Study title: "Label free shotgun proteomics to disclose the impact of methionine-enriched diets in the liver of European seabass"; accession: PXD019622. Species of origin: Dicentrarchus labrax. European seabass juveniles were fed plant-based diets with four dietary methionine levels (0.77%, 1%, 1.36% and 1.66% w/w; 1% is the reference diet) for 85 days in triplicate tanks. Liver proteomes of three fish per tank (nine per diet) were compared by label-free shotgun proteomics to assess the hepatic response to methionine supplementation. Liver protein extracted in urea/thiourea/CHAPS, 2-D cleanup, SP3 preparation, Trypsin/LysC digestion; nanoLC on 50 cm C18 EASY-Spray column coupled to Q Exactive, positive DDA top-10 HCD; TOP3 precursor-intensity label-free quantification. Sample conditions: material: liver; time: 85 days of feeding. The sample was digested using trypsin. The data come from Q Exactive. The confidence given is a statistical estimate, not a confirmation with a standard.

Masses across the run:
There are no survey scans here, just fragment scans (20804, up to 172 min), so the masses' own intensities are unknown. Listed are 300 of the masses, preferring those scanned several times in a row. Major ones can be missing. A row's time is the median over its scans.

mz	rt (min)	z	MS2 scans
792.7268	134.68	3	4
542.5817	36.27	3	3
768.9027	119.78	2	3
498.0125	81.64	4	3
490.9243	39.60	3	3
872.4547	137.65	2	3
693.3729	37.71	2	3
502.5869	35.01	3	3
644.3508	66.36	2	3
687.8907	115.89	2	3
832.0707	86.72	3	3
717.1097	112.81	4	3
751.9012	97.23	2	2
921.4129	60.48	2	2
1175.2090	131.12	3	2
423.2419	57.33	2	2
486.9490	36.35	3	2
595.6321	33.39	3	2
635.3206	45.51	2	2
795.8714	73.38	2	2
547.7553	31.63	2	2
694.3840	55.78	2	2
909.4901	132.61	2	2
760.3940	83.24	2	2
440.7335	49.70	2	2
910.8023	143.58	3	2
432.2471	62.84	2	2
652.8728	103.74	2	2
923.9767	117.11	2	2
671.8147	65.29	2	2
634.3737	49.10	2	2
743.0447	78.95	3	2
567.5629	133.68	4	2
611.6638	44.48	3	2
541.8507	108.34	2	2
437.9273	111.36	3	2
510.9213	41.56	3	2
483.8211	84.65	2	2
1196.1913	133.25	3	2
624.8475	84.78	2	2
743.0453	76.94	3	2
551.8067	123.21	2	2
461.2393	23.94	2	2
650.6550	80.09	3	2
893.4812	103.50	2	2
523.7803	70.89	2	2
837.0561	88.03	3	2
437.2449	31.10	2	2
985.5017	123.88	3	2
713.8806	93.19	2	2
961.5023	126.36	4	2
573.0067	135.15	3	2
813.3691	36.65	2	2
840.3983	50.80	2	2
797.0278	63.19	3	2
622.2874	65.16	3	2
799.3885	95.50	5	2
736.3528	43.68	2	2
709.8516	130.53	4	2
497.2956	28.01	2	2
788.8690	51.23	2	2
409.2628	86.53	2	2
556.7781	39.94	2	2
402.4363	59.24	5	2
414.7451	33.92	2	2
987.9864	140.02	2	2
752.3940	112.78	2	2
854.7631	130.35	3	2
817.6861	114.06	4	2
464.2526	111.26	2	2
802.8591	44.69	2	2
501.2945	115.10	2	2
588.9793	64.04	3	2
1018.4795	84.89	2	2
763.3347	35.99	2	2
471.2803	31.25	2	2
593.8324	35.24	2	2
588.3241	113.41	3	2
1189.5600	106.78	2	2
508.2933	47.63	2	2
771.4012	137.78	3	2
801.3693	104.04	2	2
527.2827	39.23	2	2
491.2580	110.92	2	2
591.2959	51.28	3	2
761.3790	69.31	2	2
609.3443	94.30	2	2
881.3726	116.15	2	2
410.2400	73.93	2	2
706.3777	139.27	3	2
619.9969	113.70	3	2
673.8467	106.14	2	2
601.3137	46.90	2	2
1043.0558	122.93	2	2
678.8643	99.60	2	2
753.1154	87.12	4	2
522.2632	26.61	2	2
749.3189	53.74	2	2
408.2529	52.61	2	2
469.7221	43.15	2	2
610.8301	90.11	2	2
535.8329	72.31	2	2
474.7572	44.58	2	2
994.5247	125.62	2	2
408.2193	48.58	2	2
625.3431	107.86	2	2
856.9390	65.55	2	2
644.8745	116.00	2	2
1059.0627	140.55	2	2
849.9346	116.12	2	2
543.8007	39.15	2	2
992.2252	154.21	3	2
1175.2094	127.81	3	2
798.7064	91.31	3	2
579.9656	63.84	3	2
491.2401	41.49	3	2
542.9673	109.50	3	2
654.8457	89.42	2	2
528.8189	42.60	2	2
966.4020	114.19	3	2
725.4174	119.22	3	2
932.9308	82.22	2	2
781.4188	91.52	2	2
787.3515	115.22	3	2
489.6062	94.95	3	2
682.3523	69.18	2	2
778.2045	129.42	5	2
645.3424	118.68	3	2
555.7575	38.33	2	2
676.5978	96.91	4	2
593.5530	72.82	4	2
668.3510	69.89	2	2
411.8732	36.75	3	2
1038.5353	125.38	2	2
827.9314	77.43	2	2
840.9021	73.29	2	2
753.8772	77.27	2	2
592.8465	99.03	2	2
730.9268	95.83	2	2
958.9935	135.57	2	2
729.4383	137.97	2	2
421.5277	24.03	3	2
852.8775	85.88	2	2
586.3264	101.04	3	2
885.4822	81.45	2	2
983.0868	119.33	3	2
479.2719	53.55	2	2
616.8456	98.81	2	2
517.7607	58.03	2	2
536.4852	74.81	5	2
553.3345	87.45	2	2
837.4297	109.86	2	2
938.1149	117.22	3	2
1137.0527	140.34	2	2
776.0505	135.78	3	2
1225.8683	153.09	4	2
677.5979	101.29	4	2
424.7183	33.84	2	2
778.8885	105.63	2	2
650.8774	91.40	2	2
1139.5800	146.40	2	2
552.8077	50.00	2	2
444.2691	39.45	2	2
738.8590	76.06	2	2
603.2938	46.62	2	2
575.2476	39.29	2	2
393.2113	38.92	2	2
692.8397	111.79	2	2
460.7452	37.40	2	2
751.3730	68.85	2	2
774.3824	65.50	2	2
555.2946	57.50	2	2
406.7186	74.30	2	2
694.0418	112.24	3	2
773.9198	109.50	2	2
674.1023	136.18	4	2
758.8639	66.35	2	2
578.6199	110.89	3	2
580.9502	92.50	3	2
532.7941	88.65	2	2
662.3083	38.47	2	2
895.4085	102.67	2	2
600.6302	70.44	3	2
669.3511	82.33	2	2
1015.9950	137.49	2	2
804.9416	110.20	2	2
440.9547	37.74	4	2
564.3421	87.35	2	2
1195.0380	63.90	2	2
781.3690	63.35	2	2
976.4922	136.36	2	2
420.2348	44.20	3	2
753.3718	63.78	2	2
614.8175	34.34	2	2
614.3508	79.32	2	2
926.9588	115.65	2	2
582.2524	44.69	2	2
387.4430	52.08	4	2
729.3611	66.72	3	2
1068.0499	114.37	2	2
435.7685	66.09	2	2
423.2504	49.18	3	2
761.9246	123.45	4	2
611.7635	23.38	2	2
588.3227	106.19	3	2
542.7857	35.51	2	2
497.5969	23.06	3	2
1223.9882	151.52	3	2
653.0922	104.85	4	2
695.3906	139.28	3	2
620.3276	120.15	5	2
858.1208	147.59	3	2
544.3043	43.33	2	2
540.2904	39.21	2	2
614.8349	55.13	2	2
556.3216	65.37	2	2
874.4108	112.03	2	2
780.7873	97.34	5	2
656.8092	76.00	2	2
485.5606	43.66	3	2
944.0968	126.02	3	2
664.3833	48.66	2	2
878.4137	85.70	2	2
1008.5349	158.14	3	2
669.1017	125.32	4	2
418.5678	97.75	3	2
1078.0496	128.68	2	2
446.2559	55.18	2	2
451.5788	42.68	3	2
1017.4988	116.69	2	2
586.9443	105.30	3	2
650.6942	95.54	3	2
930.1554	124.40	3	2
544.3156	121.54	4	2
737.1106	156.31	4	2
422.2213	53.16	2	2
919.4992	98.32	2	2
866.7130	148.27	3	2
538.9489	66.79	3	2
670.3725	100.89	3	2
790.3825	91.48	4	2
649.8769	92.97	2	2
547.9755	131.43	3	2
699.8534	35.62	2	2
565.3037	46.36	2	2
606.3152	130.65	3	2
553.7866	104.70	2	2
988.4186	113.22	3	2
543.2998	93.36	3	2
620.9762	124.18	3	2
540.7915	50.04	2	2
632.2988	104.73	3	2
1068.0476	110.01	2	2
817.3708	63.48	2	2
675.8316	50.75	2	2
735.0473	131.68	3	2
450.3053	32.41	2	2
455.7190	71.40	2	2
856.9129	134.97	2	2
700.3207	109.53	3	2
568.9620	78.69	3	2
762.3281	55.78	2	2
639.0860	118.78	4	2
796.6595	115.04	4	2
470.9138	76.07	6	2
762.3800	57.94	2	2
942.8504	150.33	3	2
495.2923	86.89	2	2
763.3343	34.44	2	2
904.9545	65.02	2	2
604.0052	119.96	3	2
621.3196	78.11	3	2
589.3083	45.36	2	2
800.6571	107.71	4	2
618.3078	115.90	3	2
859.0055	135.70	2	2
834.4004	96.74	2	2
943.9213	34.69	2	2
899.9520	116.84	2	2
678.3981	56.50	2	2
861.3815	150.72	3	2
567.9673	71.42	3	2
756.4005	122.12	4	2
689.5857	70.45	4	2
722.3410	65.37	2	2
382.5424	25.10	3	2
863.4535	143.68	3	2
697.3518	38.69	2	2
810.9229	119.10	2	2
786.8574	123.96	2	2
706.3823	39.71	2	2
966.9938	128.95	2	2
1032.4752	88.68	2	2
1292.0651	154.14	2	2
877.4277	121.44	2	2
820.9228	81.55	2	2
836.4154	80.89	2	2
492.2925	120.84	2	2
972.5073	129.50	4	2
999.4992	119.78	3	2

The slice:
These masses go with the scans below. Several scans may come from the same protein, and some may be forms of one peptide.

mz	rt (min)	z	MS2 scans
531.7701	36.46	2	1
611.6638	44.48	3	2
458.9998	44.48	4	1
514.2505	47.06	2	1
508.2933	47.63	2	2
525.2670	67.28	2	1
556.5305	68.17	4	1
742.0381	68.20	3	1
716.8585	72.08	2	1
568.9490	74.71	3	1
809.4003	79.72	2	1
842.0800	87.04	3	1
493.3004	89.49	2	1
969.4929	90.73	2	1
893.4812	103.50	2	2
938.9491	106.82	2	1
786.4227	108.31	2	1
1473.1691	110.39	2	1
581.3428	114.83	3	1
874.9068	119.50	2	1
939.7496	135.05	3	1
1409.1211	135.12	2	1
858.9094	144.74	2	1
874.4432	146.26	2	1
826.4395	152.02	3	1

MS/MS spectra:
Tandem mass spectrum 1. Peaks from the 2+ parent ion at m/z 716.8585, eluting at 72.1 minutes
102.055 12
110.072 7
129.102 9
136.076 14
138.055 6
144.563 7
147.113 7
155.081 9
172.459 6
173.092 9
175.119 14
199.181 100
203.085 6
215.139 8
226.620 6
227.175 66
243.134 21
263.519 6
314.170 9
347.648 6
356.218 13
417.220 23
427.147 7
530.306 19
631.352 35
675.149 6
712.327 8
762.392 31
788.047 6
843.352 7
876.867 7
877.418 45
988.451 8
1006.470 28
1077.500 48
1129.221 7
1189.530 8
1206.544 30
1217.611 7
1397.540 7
Assigned peaks: 175.119 (y1 +R); 417.220 (y3 +NQ); 530.306 (y4 +L); 631.352 (y5 +T); 762.392 (y6 +M); 877.418 (y7 +D); 1006.470 (y8 +E); 1077.500 (y9 +A); 1206.544 (y10 +E); 227.175 (b2 +LL); 356.218 (b3 +E); 988.451 (y8-H2O); 199.181 (a2); 215.139 (int. TL); 243.134 (int. LE); 314.170 (int. LEA); 102.055 (immonium E)
Rank 1: LLEAEDMTLNQR
Confidence in the match: firm, 99%
Other candidates: n/a
Protein: Extended synaptotagmin-2 (LOC127353164, A0A8C4ILL3)

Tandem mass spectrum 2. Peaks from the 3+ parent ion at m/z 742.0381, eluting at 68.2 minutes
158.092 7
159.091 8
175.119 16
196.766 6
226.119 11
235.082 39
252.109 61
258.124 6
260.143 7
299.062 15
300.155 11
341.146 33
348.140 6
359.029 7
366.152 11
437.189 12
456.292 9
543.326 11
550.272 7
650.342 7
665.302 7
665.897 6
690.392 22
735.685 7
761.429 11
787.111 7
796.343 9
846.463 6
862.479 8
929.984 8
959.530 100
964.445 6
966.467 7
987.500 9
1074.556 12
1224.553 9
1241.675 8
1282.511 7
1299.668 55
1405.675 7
Assigned peaks: 175.119 (y1 +R); 456.292 (y4 +PLA); 543.326 (y5 +S); 690.392 (y6 +F); 761.429 (y7 +A); 862.479 (y8 +T); 959.530 (y9 +P); 1074.556 (y10 +D); 1299.668 (y12 +PQ); 650.342 (y12(2+)); 252.109 (b2 +NH); 366.152 (b3 +N); 437.189 (b4 +A); 550.272 (b5 +I); 665.302 (b6 +D); 796.343 (b7 +M); 158.092 (y1-NH3); 235.082 (b2-NH3); 348.140 (b3-H2O); 226.119 (int. PQ); 260.143 (int. MK); 300.155 (int. AID); 341.146 (int. PQD)
Rank 1: NHNAIDMKPQDPTAFSPLAR as its M+1 isotope
Confidence in the match: firm, 99%
Other candidates: n/a
Protein: Alpha glucosidase 2 (gaa2, A0A8C4NY26)

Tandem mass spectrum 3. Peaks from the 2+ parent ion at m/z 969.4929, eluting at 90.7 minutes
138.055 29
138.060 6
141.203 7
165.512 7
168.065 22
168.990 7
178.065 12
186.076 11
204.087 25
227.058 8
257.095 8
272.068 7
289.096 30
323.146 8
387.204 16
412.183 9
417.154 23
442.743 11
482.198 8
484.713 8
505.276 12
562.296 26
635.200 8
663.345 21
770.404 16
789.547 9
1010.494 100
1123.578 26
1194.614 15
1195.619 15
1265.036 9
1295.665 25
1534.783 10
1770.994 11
Assigned peaks: 505.276 (y4); 562.296 (y5 +G); 663.345 (y6 +T); 1010.494 (y9 +PSY); 1123.578 (y10 +L); 1194.614 (y11 +A); 1295.665 (y12 +T); 387.204 (b3 +LLC[Carbamidomethyl]); 289.096 (int. C[Carbamidomethyl]Q); 417.154 (int. C[Carbamidomethyl]QQ); 1195.619 (y11 13C)
Rank 1: LLC[Carbamidomethyl]QQTALPSYTGPNFK
Confidence in the match: firm, 99%
Other candidates: n/a
Protein: Chromosome 1 open reading frame 50 (cunh1orf50, E6ZGA2)

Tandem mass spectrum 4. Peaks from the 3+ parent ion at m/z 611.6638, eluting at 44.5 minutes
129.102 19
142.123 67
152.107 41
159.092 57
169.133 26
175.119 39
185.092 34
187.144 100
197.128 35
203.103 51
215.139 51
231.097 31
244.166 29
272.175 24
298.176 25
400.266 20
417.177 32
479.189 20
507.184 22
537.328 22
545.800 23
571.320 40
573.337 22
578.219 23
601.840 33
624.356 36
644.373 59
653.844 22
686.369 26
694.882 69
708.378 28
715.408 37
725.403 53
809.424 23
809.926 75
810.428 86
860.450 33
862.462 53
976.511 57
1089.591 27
Assigned peaks: 244.166 (y2 +PK); 400.266 (y3 +R); 537.328 (y4 +H); 624.356 (y5 +S); 725.403 (y6 +T); 862.462 (y7 +H); 976.511 (y8 +N); 1089.591 (y9 +L); 601.840 (y10(2+) +L); 694.882 (y11(2+) +W); 809.926 (y13(2+) +TE); 860.450 (y14(2+) +T); 215.139 (b2 +LT); 129.102 (y1-H2O); 708.378 (y6-NH3); 686.369 (y11-NH3(2+)); 197.128 (b2-H2O); 298.176 (b3-H2O); 187.144 (a2); 185.092 (int. TT-H2O); 203.103 (int. TT); 231.097 (int. TE); 417.177 (int. TEW); 159.092 (immonium W); 810.428 (y13(2+) 13C)
Rank 1: LTTEWLLNHTSHRPK
Confidence in the match: firm, 99%
Other candidates: n/a
Protein: Purine nucleoside phosphorylase (pnp4b, A0A8P4GNP7)

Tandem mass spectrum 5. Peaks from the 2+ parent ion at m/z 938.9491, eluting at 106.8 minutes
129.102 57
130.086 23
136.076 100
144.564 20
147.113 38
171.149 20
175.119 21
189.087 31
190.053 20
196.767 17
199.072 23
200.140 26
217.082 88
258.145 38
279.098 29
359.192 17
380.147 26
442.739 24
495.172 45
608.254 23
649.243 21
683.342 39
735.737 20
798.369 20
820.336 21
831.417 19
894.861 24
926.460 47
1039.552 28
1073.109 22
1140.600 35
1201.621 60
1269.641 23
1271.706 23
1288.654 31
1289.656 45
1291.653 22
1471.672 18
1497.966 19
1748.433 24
Assigned peaks: 147.113 (y1 +K); 683.342 (y5); 798.369 (y6 +D); 926.460 (y7 +K); 1039.552 (y8 +I); 1140.600 (y9 +T); 1269.641 (y10 +E); 217.082 (b2 +SE); 380.147 (b3 +Y); 495.172 (b4 +D); 608.254 (b5 +L); 129.102 (y1-H2O); 130.086 (y1-NH3); 258.145 (y2-H2O); 199.072 (b2-H2O); 820.336 (b7-H2O); 189.087 (a2); 279.098 (int. YD); 136.076 (immonium Y)
Rank 1: SEYDLETIKDMYLEK
Confidence in the match: firm, 99%
Other candidates: n/a
Protein: Annexin (anxa13, A0A8P4GHC2)

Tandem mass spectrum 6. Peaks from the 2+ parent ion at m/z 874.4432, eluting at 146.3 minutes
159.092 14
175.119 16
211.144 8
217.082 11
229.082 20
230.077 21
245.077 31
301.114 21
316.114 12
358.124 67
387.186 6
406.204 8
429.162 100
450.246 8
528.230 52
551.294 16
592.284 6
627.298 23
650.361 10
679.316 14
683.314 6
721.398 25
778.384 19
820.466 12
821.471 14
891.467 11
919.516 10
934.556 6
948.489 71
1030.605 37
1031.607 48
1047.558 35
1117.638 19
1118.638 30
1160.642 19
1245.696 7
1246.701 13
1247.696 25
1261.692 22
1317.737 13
Assigned peaks: 175.119 (y1 +R); 406.204 (y4 +GSS); 592.284 (y5 +W); 679.316 (y6 +S); 778.384 (y7 +V); 891.467 (y8 +I); 948.489 (y9 +G); 1047.558 (y10 +V); 1160.642 (y11 +L); 1261.692 (y12 +T); 230.077 (b2 +DN); 301.114 (b3 +A); 683.314 (b6-H2O); 159.092 (immonium W)
Rank 1: DNAWTLVGIVSWGSSR
Confidence in the match: firm, 99%
Other candidates: n/a
Protein: chymotrypsin (LOC127351038, A0A8C4HM90)
Probably co-isolated: SEIGLGGTLGLLWFQR [z=2] - 217.082 (b2); 387.186 (b4); 450.246 (y3); 919.516 (y7); 1247.696 (y11)

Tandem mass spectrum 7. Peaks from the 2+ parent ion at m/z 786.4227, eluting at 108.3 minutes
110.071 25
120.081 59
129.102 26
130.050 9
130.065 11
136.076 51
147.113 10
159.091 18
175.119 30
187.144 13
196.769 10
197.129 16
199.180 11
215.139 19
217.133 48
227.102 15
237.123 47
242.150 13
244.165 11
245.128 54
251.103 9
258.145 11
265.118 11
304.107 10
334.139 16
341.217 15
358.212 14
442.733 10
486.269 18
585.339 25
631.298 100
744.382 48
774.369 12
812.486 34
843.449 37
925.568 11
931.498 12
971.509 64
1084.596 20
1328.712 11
Assigned peaks: 175.119 (y1 +R); 631.298 (y5); 744.382 (y6 +I); 843.449 (y7 +V); 971.509 (y8 +Q); 1084.596 (y9 +I); 1328.712 (y11 +PF); 341.217 (int. IQV); 358.212 (int. PFI); 486.269 (int. PFIQ); 585.339 (int. PFIQV); 120.081 (immonium F)
Rank 1: SGVPFIQVIPC[Carbamidomethyl]AQR
Confidence in the match: firm, 99%
Other candidates: n/a
Protein: WD repeat-containing protein 11 (wdr11, A0A8C4FGV2)

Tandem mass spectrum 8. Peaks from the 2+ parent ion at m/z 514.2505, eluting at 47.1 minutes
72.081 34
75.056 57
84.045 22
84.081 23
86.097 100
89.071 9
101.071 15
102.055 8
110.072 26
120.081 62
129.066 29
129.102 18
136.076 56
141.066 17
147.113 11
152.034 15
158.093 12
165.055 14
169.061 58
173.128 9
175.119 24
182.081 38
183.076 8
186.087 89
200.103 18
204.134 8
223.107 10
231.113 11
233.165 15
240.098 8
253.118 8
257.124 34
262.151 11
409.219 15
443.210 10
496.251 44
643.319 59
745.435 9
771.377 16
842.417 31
Assigned peaks: 175.119 (y1 +R); 262.151 (y2 +S); 409.219 (y3 +F); 496.251 (y4 +S); 643.319 (y5 +F); 771.377 (y6 +Q); 842.417 (y7 +A); 186.087 (b2 +GQ); 257.124 (b3 +A); 169.061 (b2-NH3); 240.098 (b3-NH3); 158.093 (a2); 200.103 (int. QA); 84.045 (immonium Q-NH3); 101.071 (immonium Q); 120.081 (immonium F)
Rank 1: GQAQFSFSR
Confidence in the match: firm, 99%
Other candidates: n/a
Protein: Cullin-9 (LOC127361208, A0A8P4KH06)

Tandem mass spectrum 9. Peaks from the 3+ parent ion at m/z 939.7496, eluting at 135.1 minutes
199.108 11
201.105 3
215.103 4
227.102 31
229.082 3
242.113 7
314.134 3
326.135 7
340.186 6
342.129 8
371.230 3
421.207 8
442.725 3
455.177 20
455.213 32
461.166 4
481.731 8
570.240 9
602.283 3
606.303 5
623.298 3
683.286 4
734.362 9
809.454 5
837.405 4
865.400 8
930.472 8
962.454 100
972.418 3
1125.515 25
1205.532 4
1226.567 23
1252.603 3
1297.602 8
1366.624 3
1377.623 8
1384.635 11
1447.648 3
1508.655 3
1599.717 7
Assigned peaks: 606.303 (y5); 734.362 (y6 +Q); 865.400 (y7 +M); 962.454 (y8 +P); 481.731 (y8(2+)); 1125.515 (y9 +Y); 1226.567 (y10 +T); 1297.602 (y11 +A); 1384.635 (y12 +S); 1599.717 (y15 +SGA); 229.082 (b2 +[Acetyl]-AD); 326.135 (b3 +P); 455.177 (b4 +E); 683.286 (b6 +LD); 1366.624 (y12-H2O); 199.108 (int. PE-CO); 227.102 (int. PE); 340.186 (int. PEL); 342.129 (int. DPE); 455.213 (int. DPEL); 602.283 (int. PELDF)
Rank 1: [Acetyl]-ADPELDFTTGESGASATYPMQC[Carbamidomethyl]SALR
Confidence in the match: firm, 99%
Other candidates: n/a
Protein: Eukaryotic translation initiation factor 5A (A0A8C4F0L8)

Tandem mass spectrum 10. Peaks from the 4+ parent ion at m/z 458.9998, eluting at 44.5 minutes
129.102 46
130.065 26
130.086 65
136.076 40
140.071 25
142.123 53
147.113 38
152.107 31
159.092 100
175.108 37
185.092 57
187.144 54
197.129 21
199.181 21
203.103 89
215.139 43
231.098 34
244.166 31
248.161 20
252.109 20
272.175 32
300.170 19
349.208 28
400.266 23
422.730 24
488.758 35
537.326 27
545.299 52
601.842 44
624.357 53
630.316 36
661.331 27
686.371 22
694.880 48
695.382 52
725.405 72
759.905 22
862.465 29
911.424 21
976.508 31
Same neutral mass as scan 4, at another charge and at about the same time. Shared peaks include scan 4's y3, y4, y5, y6, y7, y8, y10(2+) and y11(2+).
Assigned peaks: 147.113 (y1 +K); 244.166 (y2 +P); 400.266 (y3 +R); 537.326 (y4 +H); 624.357 (y5 +S); 725.405 (y6 +T); 862.465 (y7 +H); 976.508 (y8 +N); 488.758 (y8(2+)); 545.299 (y9(2+) +L); 601.842 (y10(2+) +L); 694.880 (y11(2+) +W); 215.139 (b2 +LT); 129.102 (y1-H2O); 130.086 (y1-NH3); 422.730 (y7-H2O(2+)); 686.371 (y11-NH3(2+)); 197.129 (b2-H2O); 187.144 (a2); 175.108 (int. TT-CO); 185.092 (int. TT-H2O); 203.103 (int. TT); 231.098 (int. TE); 252.109 (int. NH); 272.175 (int. WL-CO); 300.170 (int. WL); 159.092 (immonium W); 695.382 (y11(2+) 13C)
Rank 1: LTTEWLLNHTSHRPK
Confidence in the match: firm, 99%
Other candidates: n/a
Protein: Purine nucleoside phosphorylase (pnp4b, A0A8P4GNP7)

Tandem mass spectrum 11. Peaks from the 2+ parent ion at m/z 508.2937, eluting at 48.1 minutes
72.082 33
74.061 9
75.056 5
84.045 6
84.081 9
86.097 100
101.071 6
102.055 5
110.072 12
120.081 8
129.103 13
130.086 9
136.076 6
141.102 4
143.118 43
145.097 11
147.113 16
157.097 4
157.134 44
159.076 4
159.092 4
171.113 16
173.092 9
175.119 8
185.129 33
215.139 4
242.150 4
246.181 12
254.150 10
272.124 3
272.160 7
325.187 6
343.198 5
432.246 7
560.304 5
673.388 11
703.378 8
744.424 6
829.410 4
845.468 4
Assigned peaks: 147.113 (y1 +K); 246.181 (y2 +V); 432.246 (y4 +AD); 560.304 (y5 +Q); 673.388 (y6 +L); 744.424 (y7 +A); 845.468 (y8 +T); 171.113 (b2 +GI); 272.160 (b3 +T); 343.198 (b4 +A); 129.103 (y1-H2O); 130.086 (y1-NH3); 254.150 (b3-H2O); 325.187 (b4-H2O); 143.118 (a2); 145.097 (int. TA-CO); 157.134 (int. AL-CO); 173.092 (int. TA); 185.129 (int. AL); 215.139 (int. IT); 242.150 (int. LQ); 72.082 (immonium V); 74.061 (immonium T); 84.045 (immonium Q-NH3); 84.081 (immonium K-NH3); 86.097 (immonium L/I); 101.071 (immonium Q)
Rank 1: GITALQADVK
Confidence in the match: firm, 99%
Other candidates: n/a
Protein: Polyribonucleotide nucleotidyltransferase 1, mitochondrial (LOC127379393, A0A8P4GA33)

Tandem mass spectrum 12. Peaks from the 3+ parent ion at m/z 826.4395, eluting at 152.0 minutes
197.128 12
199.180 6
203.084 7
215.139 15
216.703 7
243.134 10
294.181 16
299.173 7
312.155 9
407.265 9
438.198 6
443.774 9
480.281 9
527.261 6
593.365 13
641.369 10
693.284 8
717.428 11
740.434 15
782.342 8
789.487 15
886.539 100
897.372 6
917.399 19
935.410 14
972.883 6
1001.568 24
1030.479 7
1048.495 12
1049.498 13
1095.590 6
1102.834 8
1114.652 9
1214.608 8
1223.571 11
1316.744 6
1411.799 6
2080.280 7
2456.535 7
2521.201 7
Assigned peaks: 480.281 (y4); 593.365 (y5 +I); 789.487 (y7 +PV); 886.539 (y8 +P); 443.774 (y8(2+)); 1001.568 (y9 +D); 1114.652 (y10 +L); 243.134 (b2 +EL); 215.139 (a2); 197.128 (int. PV); 294.181 (int. PPV); 299.173 (int. NAI); 407.265 (int. PPVI); 641.369 (int. PPVIYA)
Rank 1: ELAGSFENAILAM[Oxidation]LDPPVIYAVK
Confidence in the match: good, 90%
Other candidates: n/a
Protein: Annexin (anxa13, A0A8P4GHC2)

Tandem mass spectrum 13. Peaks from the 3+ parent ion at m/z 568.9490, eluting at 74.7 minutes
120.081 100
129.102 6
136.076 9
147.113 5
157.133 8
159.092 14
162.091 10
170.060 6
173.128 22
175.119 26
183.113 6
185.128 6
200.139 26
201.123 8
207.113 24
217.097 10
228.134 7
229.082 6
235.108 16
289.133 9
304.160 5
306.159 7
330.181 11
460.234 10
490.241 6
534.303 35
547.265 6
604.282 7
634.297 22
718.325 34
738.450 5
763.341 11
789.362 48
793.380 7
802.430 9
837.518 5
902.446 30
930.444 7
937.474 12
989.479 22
Assigned peaks: 175.119 (y1 +R); 534.303 (y4 +PYV); 793.380 (y7 +GSD); 930.444 (y8 +H); 228.134 (b2 +NL); 200.139 (a2); 120.081 (immonium F); 136.076 (immonium Y)
Rank 1: NLIAFTDHGSDPYVR
Confidence in the match: good, 90%
Other candidates: n/a
Protein: Extended synaptotagmin-2 (LOC127353164, A0A8C4ILL3)
Probably co-isolated: FSLANNWER [z=2] - 235.108 (b2); 304.160 (y2); 490.241 (y3); 604.282 (y4); 718.325 (y5); 789.362 (y6); 902.446 (y7); 989.479 (y8)

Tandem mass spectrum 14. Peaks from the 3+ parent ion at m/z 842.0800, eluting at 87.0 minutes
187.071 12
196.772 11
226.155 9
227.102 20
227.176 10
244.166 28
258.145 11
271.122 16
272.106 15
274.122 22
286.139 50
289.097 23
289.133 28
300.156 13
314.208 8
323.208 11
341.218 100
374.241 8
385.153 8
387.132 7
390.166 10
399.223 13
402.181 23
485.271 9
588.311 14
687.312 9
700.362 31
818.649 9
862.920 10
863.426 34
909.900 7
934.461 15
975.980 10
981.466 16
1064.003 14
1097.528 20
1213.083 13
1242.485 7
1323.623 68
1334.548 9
Assigned peaks: 244.166 (y2 +PK); 341.218 (y3 +P); 485.271 (y5 +GS); 700.362 (y8 +GSA); 863.426 (y9 +Y); 934.461 (y10 +A); 1097.528 (y11 +Y); 1323.623 (y13 +PE); 862.920 (y16(2+) +IC[Carbamidomethyl]K); 1213.083 (y22(2+)); 286.139 (b3 +VGE); 399.223 (b4 +L); 687.312 (b6 +C[Carbamidomethyl]Q); 226.155 (y2-H2O); 323.208 (y3-H2O); 258.145 (a3); 187.071 (int. GE); 227.102 (int. PE); 227.176 (int. LI); 274.122 (int. LC[Carbamidomethyl]); 289.097 (int. C[Carbamidomethyl]Q); 289.133 (int. C[Carbamidomethyl]K); 300.156 (int. GEL); 390.166 (int. PEY); 402.181 (int. LC[Carbamidomethyl]Q)
Rank 1: VGELC[Carbamidomethyl]QLIC[Carbamidomethyl]KPEYAYGSAGSPPK
Confidence in the match: firm, 99%
Other candidates: n/a
Protein: peptidylprolyl isomerase (fkbp4, A0A8C4IJJ5)

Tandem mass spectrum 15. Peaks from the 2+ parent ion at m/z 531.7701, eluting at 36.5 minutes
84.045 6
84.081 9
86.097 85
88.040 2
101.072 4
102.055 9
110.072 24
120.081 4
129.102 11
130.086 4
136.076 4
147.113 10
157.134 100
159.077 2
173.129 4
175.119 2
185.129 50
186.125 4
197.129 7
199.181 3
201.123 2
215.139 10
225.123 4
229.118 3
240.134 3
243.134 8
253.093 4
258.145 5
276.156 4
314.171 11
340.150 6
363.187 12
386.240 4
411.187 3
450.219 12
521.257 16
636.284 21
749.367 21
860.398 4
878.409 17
Assigned peaks: 147.113 (y1 +K); 276.156 (y2 +E); 363.187 (y3 +S); 450.219 (y4 +S); 521.257 (y5 +A); 636.284 (y6 +D); 749.367 (y7 +L); 878.409 (y8 +E); 185.129 (b2 +AL); 314.171 (b3 +E); 129.102 (y1-H2O); 130.086 (y1-NH3); 258.145 (y2-H2O); 860.398 (y8-H2O); 157.134 (a2); 159.077 (int. AS); 201.123 (int. LD-CO); 215.139 (int. LE-CO); 225.123 (int. LE-H2O); 229.118 (int. LD); 243.134 (int. LE); 84.045 (immonium E-H2O); 84.081 (immonium K-NH3); 86.097 (immonium L/I); 88.040 (immonium D); 102.055 (immonium E)
Rank 1: ALELDASSEK
Confidence in the match: firm, 99%
Other candidates: n/a
Protein: peptidylprolyl isomerase (fkbp4, A0A8C4IJJ5)

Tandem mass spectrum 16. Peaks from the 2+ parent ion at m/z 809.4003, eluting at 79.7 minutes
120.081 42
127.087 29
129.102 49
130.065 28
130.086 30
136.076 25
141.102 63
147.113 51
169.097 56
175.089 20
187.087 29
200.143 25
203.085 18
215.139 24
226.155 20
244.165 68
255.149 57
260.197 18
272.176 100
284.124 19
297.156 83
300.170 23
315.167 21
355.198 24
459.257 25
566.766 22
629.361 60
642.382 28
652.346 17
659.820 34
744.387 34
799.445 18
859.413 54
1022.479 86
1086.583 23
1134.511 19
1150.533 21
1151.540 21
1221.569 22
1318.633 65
Assigned peaks: 147.113 (y1 +K); 244.165 (y2 +P); 459.257 (y4 +SQ); 629.361 (y6 +GI); 744.387 (y7 +D); 859.413 (y8 +D); 1022.479 (y9 +Y); 1150.533 (y10 +Q); 1221.569 (y11 +A); 1318.633 (y12 +P); 659.820 (y12(2+)); 300.170 (b2 +WL); 129.102 (y1-H2O); 130.086 (y1-NH3); 226.155 (y2-H2O); 355.198 (y3-NH3); 566.766 (y10-H2O(2+)); 272.176 (a2); 141.102 (int. PA-CO); 169.097 (int. PA); 297.156 (int. PAQ); 136.076 (immonium Y); 1151.540 (y10 13C)
Rank 1: WLPAQYDDGISQPK
Confidence in the match: firm, 99%
Other candidates: n/a
Protein: Myeloid-specific peroxidase (mpx, A0A8C4GX97)

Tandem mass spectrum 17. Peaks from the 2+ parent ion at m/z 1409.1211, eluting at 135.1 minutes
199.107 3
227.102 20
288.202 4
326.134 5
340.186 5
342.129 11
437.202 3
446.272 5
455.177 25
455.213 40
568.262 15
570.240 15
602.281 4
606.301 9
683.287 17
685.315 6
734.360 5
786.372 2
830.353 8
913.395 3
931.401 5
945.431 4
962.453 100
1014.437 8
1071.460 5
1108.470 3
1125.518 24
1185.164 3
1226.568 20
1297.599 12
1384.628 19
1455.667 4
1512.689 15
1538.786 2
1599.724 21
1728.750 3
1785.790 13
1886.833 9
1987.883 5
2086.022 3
The same neutral mass as scan 9, in a different charge state and at about the same time. Recurring here: scan 9's y5, y6, y8, y9, y10, y11, y12 and y15.
Assigned peaks: 288.202 (y2 +LR); 446.272 (y4 +SA); 606.301 (y5 +C[Carbamidomethyl]); 734.360 (y6 +Q); 962.453 (y8 +PM); 1125.518 (y9 +Y); 1226.568 (y10 +T); 1297.599 (y11 +A); 1384.628 (y12 +S); 1455.667 (y13 +A); 1512.689 (y14 +G); 1599.724 (y15 +S); 1728.750 (y16 +E); 1785.790 (y17 +G); 1886.833 (y18 +T); 1987.883 (y19 +T); 326.134 (b3 +[Acetyl]-ADP); 455.177 (b4 +E); 568.262 (b5 +L); 683.287 (b6 +D); 830.353 (b7 +F); 931.401 (b8 +T); 945.431 (y8-NH3); 913.395 (b8-H2O); 1014.437 (b9-H2O); 1071.460 (b10-H2O); 199.107 (int. PE-CO); 227.102 (int. PE); 340.186 (int. PEL); 342.129 (int. DPE); 455.213 (int. DPEL); 602.281 (int. PELDF)
Rank 1: [Acetyl]-ADPELDFTTGESGASATYPMQC[Carbamidomethyl]SALR
Confidence in the match: firm, 99%
Other candidates: n/a
Protein: Eukaryotic translation initiation factor 5A (A0A8C4F0L8)

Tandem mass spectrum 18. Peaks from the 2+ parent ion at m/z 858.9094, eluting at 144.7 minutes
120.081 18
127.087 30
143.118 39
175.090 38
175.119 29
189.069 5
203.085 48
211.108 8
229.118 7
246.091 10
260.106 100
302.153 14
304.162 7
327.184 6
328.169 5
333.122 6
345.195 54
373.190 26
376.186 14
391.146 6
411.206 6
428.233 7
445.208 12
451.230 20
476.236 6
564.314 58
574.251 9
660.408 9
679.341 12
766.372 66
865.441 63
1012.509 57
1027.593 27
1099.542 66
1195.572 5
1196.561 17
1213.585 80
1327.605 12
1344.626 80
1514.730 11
Assigned peaks: 175.119 (y1 +R); 304.162 (y2 +E); 451.230 (y3 +F); 564.314 (y4 +I); 679.341 (y5 +D); 766.372 (y6 +S); 865.441 (y7 +V); 1012.509 (y8 +F); 1099.542 (y9 +S); 1213.585 (y10 +N); 1344.626 (y11 +M); 1514.730 (y13 +GI); 203.085 (b2 +AM); 260.106 (b3 +G); 373.190 (b4 +I); 1195.572 (y10-H2O); 1196.561 (y10-NH3); 1327.605 (y11-NH3); 175.090 (a2); 345.195 (a4); 189.069 (int. MG); 229.118 (int. DI); 246.091 (int. MN); 302.153 (int. MGI); 333.122 (int. MNS); 376.186 (int. DIF); 120.081 (immonium F)
Rank 1: AMGIMNSFVSDIFER
Confidence in the match: firm, 99%
Other candidates: n/a
Protein: Histone H2B (A0A8P4GPI9)

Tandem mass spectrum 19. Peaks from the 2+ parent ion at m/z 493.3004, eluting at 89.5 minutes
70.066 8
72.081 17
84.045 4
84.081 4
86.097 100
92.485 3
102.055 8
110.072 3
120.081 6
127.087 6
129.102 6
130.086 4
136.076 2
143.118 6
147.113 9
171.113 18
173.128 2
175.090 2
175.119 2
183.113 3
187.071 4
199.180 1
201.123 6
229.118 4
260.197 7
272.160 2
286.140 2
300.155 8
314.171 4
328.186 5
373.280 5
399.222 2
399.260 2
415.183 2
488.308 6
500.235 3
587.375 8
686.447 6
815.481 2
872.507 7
Assigned peaks: 147.113 (y1 +K); 260.197 (y2 +L); 373.280 (y3 +I); 488.308 (y4 +D); 587.375 (y5 +V); 686.447 (y6 +V); 815.481 (y7 +E); 872.507 (y8 +G); 171.113 (b2 +LG); 300.155 (b3 +E); 399.222 (b4 +V); 129.102 (y1-H2O); 130.086 (y1-NH3); 143.118 (a2); 272.160 (a3); 187.071 (int. GE); 201.123 (int. EV-CO); 229.118 (int. EV); 286.140 (int. GEV); 314.171 (int. VVD); 328.186 (int. EVV); 72.081 (immonium V); 84.045 (immonium E-H2O); 84.081 (immonium K-NH3); 86.097 (immonium L/I); 102.055 (immonium E)
Rank 1: LGEVVDILK
Confidence in the match: firm, 99%
Other candidates: n/a
Protein: Cullin-9 (LOC127361208, A0A8P4KH06)

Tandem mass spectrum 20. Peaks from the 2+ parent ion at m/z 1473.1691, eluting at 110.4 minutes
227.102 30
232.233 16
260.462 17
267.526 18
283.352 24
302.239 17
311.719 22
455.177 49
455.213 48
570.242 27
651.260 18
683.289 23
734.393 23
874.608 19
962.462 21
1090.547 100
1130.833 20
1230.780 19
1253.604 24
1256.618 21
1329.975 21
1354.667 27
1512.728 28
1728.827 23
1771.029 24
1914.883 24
Compared with scan 17, the neutral mass is about 128.10 Da heavier. The peaks in common include that scan's b4 and b6. Moved by the same mass: scan 17's y5 to 734.393 (y6 here), y8 to 1090.547 (y9 here), y9 to 1253.604 (y10 here), y10 to 1354.667 (y11 here), y12 to 1512.728 (y13 here).
Assigned peaks: 734.393 (y6); 1090.547 (y9 +PMQ); 1253.604 (y10 +Y); 1354.667 (y11 +T); 1512.728 (y13 +SA); 455.177 (b4); 683.289 (b6 +LD); 455.213 (int. DPEL)
Rank 1: [Acetyl]-ADPELDFTTGESGASATYPMQC[Carbamidomethyl]SALRK
Confidence in the match: good, 90%
Other candidates: n/a
Protein: Eukaryotic translation initiation factor 5A (A0A8C4F0L8)

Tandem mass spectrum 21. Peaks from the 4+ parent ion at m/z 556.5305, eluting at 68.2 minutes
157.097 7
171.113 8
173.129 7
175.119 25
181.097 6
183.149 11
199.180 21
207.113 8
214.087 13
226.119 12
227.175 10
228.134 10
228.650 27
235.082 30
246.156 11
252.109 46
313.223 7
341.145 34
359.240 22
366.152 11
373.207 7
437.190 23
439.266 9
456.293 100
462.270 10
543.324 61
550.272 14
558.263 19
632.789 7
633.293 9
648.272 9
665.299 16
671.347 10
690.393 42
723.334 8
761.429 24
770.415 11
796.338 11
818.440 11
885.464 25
Assigned peaks: 175.119 (y1 +R); 246.156 (y2 +A); 359.240 (y3 +L); 456.293 (y4 +P); 228.650 (y4(2+)); 543.324 (y5 +S); 690.393 (y6 +F); 761.429 (y7 +A); 252.109 (b2 +NH); 366.152 (b3 +N); 437.190 (b4 +A); 550.272 (b5 +I); 665.299 (b6 +D); 796.338 (b7 +M); 632.789 (b11(2+)); 439.266 (y4-NH3); 235.082 (b2-NH3); 648.272 (b6-NH3); 723.334 (b13-NH3(2+)); 226.119 (int. PQ); 341.145 (int. PQD); 633.293 (b11(2+) 13C)
Rank 1: NHNAIDMKPQDPTAFSPLAR
Confidence in the match: firm, 99%
Other candidates: n/a
Protein: Alpha glucosidase 2 (gaa2, A0A8C4NY26)

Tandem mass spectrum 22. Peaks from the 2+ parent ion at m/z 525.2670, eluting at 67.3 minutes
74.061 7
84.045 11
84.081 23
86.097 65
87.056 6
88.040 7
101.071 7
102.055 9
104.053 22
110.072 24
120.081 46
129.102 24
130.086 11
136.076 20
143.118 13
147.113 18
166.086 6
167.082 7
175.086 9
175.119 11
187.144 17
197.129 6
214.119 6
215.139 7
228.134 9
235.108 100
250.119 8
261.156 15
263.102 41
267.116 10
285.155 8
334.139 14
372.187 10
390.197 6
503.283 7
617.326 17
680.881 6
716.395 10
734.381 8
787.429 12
Assigned peaks: 147.113 (y1 +K); 261.156 (y2 +N); 390.197 (y3 +E); 503.283 (y4 +L); 617.326 (y5 +N); 716.395 (y6 +V); 787.429 (y7 +A); 263.102 (b2 +DF); 334.139 (b3 +A); 129.102 (y1-H2O); 130.086 (y1-NH3); 372.187 (y3-H2O); 88.040 (a1); 235.108 (a2); 214.119 (int. VN); 228.134 (int. NL); 285.155 (int. AVN); 84.045 (immonium E-H2O); 84.081 (immonium K-NH3); 86.097 (immonium L/I); 87.056 (immonium N); 102.055 (immonium E); 120.081 (immonium F)
Rank 1: DFAVNLENK
Confidence in the match: firm, 99%
Other candidates: n/a
Protein: Cullin-9 (LOC127361208, A0A8P4KH06)

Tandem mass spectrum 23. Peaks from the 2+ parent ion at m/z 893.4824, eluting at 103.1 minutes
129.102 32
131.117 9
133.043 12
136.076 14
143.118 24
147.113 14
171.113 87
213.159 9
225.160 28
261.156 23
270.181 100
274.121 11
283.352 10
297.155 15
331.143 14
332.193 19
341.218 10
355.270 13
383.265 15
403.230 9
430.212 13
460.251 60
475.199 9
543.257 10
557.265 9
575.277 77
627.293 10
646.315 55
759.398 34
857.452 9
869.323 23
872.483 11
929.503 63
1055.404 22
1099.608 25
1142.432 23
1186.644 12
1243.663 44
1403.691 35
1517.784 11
Assigned peaks: 147.113 (y1 +K); 261.156 (y2 +N); 332.193 (y3 +A); 403.230 (y4 +A); 460.251 (y5 +G); 575.277 (y6 +D); 646.315 (y7 +A); 759.398 (y8 +L); 872.483 (y9 +L); 929.503 (y10 +G); 1099.608 (y12 +GL); 1186.644 (y13 +S); 1243.663 (y14 +G); 1403.691 (y15 +C[Carbamidomethyl]); 171.113 (b2 +VA); 270.181 (b3 +V); 383.265 (b4 +I); 857.452 (b9); 129.102 (y1-H2O); 557.265 (y6-H2O); 143.118 (a2); 355.270 (a4); 213.159 (int. VI); 274.121 (int. IC[Carbamidomethyl]); 331.143 (int. IC[Carbamidomethyl]G); 341.218 (int. GLGL); 430.212 (int. VIC[Carbamidomethyl]G); 133.043 (immonium C(cam))
Rank 1: VAVIC[Carbamidomethyl]GSGLGLLADGAANK
Confidence in the match: firm, 99%
Other candidates: n/a
Protein: Purine nucleoside phosphorylase (pnp4b, A0A8P4GNP7)

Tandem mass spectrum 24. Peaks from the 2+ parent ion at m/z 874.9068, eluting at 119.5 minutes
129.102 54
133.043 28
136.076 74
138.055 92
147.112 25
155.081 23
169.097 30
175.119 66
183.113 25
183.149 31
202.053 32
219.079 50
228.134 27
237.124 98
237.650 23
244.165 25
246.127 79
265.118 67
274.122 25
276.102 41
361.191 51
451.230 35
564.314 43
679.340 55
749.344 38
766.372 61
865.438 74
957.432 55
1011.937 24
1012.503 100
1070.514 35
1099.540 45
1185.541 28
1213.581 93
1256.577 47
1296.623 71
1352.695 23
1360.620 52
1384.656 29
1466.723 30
Compared with scan 18, this peptide measures about 31.99 Da heavier. Shared peaks include scan 18's y3, y4, y5, y6, y7, y8, y9 and y10.
Assigned peaks: 175.119 (y1 +R); 451.230 (y3 +FE); 564.314 (y4 +I); 679.340 (y5 +D); 766.372 (y6 +S); 865.438 (y7 +V); 1012.503 (y8 +F); 1099.540 (y9 +S); 1213.581 (y10 +N); 1360.620 (y11 +M[Oxidation]); 219.079 (b2 +AM[Oxidation]); 276.102 (b3 +G); 749.344 (y6-NH3); 1296.623 (y11-CH4SO); 1466.723 (y13-CH4SO); 155.081 (b2-CH4SO)
Rank 1: AM[Oxidation]GIM[Oxidation]NSFVSDIFER
Confidence in the match: firm, 99%
Other candidates: n/a
Protein: Histone H2B (A0A8P4GPI9)

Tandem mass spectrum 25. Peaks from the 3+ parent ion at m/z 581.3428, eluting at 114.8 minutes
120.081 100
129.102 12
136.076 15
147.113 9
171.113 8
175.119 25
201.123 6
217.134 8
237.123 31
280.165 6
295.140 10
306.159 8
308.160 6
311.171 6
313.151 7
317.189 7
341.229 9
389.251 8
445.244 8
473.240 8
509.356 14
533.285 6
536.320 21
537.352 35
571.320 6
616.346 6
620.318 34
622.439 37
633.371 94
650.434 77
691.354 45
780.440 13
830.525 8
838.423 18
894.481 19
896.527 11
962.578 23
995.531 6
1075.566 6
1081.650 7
Assigned peaks: 175.119 (y1 +R); 389.251 (y3 +TI); 536.320 (y4 +F); 633.371 (y5 +P); 317.189 (y5(2+)); 780.440 (y6 +F); 894.481 (y7 +N); 995.531 (y8 +T); 341.229 (b3 +ALR); 537.352 (b5 +PV); 650.434 (b6 +I); 962.578 (b9 +PTN); 616.346 (y5-NH3); 1075.566 (y9-NH3); 830.525 (b8-H2O); 509.356 (a5); 622.439 (a6); 295.140 (int. PTN-H2O); 313.151 (int. PTN); 120.081 (immonium F)
Rank 1: ALRPVIPTNFPFTIR
Confidence in the match: firm, 99%
Other candidates: n/a
Protein: Polyribonucleotide nucleotidyltransferase 1, mitochondrial (LOC127379393, A0A8P4GA33)

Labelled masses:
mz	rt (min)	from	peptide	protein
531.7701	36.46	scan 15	ALELDASSEK	fkbp4
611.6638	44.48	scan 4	LTTEWLLNHTSHRPK	pnp4b
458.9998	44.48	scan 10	LTTEWLLNHTSHRPK	pnp4b
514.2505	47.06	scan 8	GQAQFSFSR	Cullin-9 (A0A8P4KH06)
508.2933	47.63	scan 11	GITALQADVK	Polyribonucleotide nucleotidyltransferase 1, mitochondrial (A0A8P4GA33)
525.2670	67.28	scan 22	DFAVNLENK	Cullin-9 (A0A8P4KH06)
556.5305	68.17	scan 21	NHNAIDMKPQDPTAFSPLAR	gaa2
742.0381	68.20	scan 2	NHNAIDMKPQDPTAFSPLAR as its M+1 isotope	gaa2
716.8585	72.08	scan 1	LLEAEDMTLNQR	Extended synaptotagmin-2 (A0A8C4ILL3)
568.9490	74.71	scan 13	NLIAFTDHGSDPYVR	Extended synaptotagmin-2 (A0A8C4ILL3)
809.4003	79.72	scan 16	WLPAQYDDGISQPK	mpx
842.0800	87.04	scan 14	VGELC[Carbamidomethyl]QLIC[Carbamidomethyl]KPEYAYGSAGSPPK	fkbp4
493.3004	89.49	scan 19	LGEVVDILK	Cullin-9 (A0A8P4KH06)
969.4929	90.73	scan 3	LLC[Carbamidomethyl]QQTALPSYTGPNFK	cunh1orf50
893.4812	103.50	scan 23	VAVIC[Carbamidomethyl]GSGLGLLADGAANK	pnp4b
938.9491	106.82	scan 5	SEYDLETIKDMYLEK	anxa13
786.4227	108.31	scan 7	SGVPFIQVIPC[Carbamidomethyl]AQR	wdr11
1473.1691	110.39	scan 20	[Acetyl]-ADPELDFTTGESGASATYPMQC[Carbamidomethyl]SALRK	Eukaryotic translation initiation factor 5A (A0A8C4F0L8)
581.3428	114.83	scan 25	ALRPVIPTNFPFTIR	Polyribonucleotide nucleotidyltransferase 1, mitochondrial (A0A8P4GA33)
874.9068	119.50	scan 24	AM[Oxidation]GIM[Oxidation]NSFVSDIFER	Histone H2B (A0A8P4GPI9)
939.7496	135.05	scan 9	[Acetyl]-ADPELDFTTGESGASATYPMQC[Carbamidomethyl]SALR	Eukaryotic translation initiation factor 5A (A0A8C4F0L8)
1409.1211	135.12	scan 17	[Acetyl]-ADPELDFTTGESGASATYPMQC[Carbamidomethyl]SALR	Eukaryotic translation initiation factor 5A (A0A8C4F0L8)
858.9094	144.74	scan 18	AMGIMNSFVSDIFER	Histone H2B (A0A8P4GPI9)
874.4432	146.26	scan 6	DNAWTLVGIVSWGSSR	chymotrypsin (A0A8C4HM90)
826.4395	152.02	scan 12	ELAGSFENAILAM[Oxidation]LDPPVIYAVK	anxa13

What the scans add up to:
- Scans 1 and 13: 2 peptides of Extended synaptotagmin-2 (LOC127353164, A0A8C4ILL3). These scans cover residues 619-630 and 831-845 of its 940 residues.
- Scans 4, 10 and 23: 2 peptides of Purine nucleoside phosphorylase (pnp4b, A0A8P4GNP7). These scans cover residues 17-50 of its 295 residues.
- Scans 5 and 12: 2 peptides of Annexin (anxa13, A0A8P4GHC2). These scans cover residues 123-145 and 328-342 of its 368 residues.
- Scans 8, 19 and 22: 3 peptides of Cullin-9 (LOC127361208, A0A8P4KH06). These scans cover residues 804-812, 2070-2078 and 2429-2437 of its 2653 residues.
- Scans 9, 17 and 20: 2 peptides of Eukaryotic translation initiation factor 5A (A0A8C4F0L8). These scans cover residues 2-28 of its 137 residues.
- Scans 11 and 25: 2 peptides of Polyribonucleotide nucleotidyltransferase 1, mitochondrial (LOC127379393, A0A8P4GA33). These scans cover residues 443-457 and 540-549 of its 771 residues.
- Scans 14 and 15: 2 peptides of peptidylprolyl isomerase (fkbp4, A0A8C4IJJ5). These scans cover residues 97-119 and 343-352 of its 455 residues.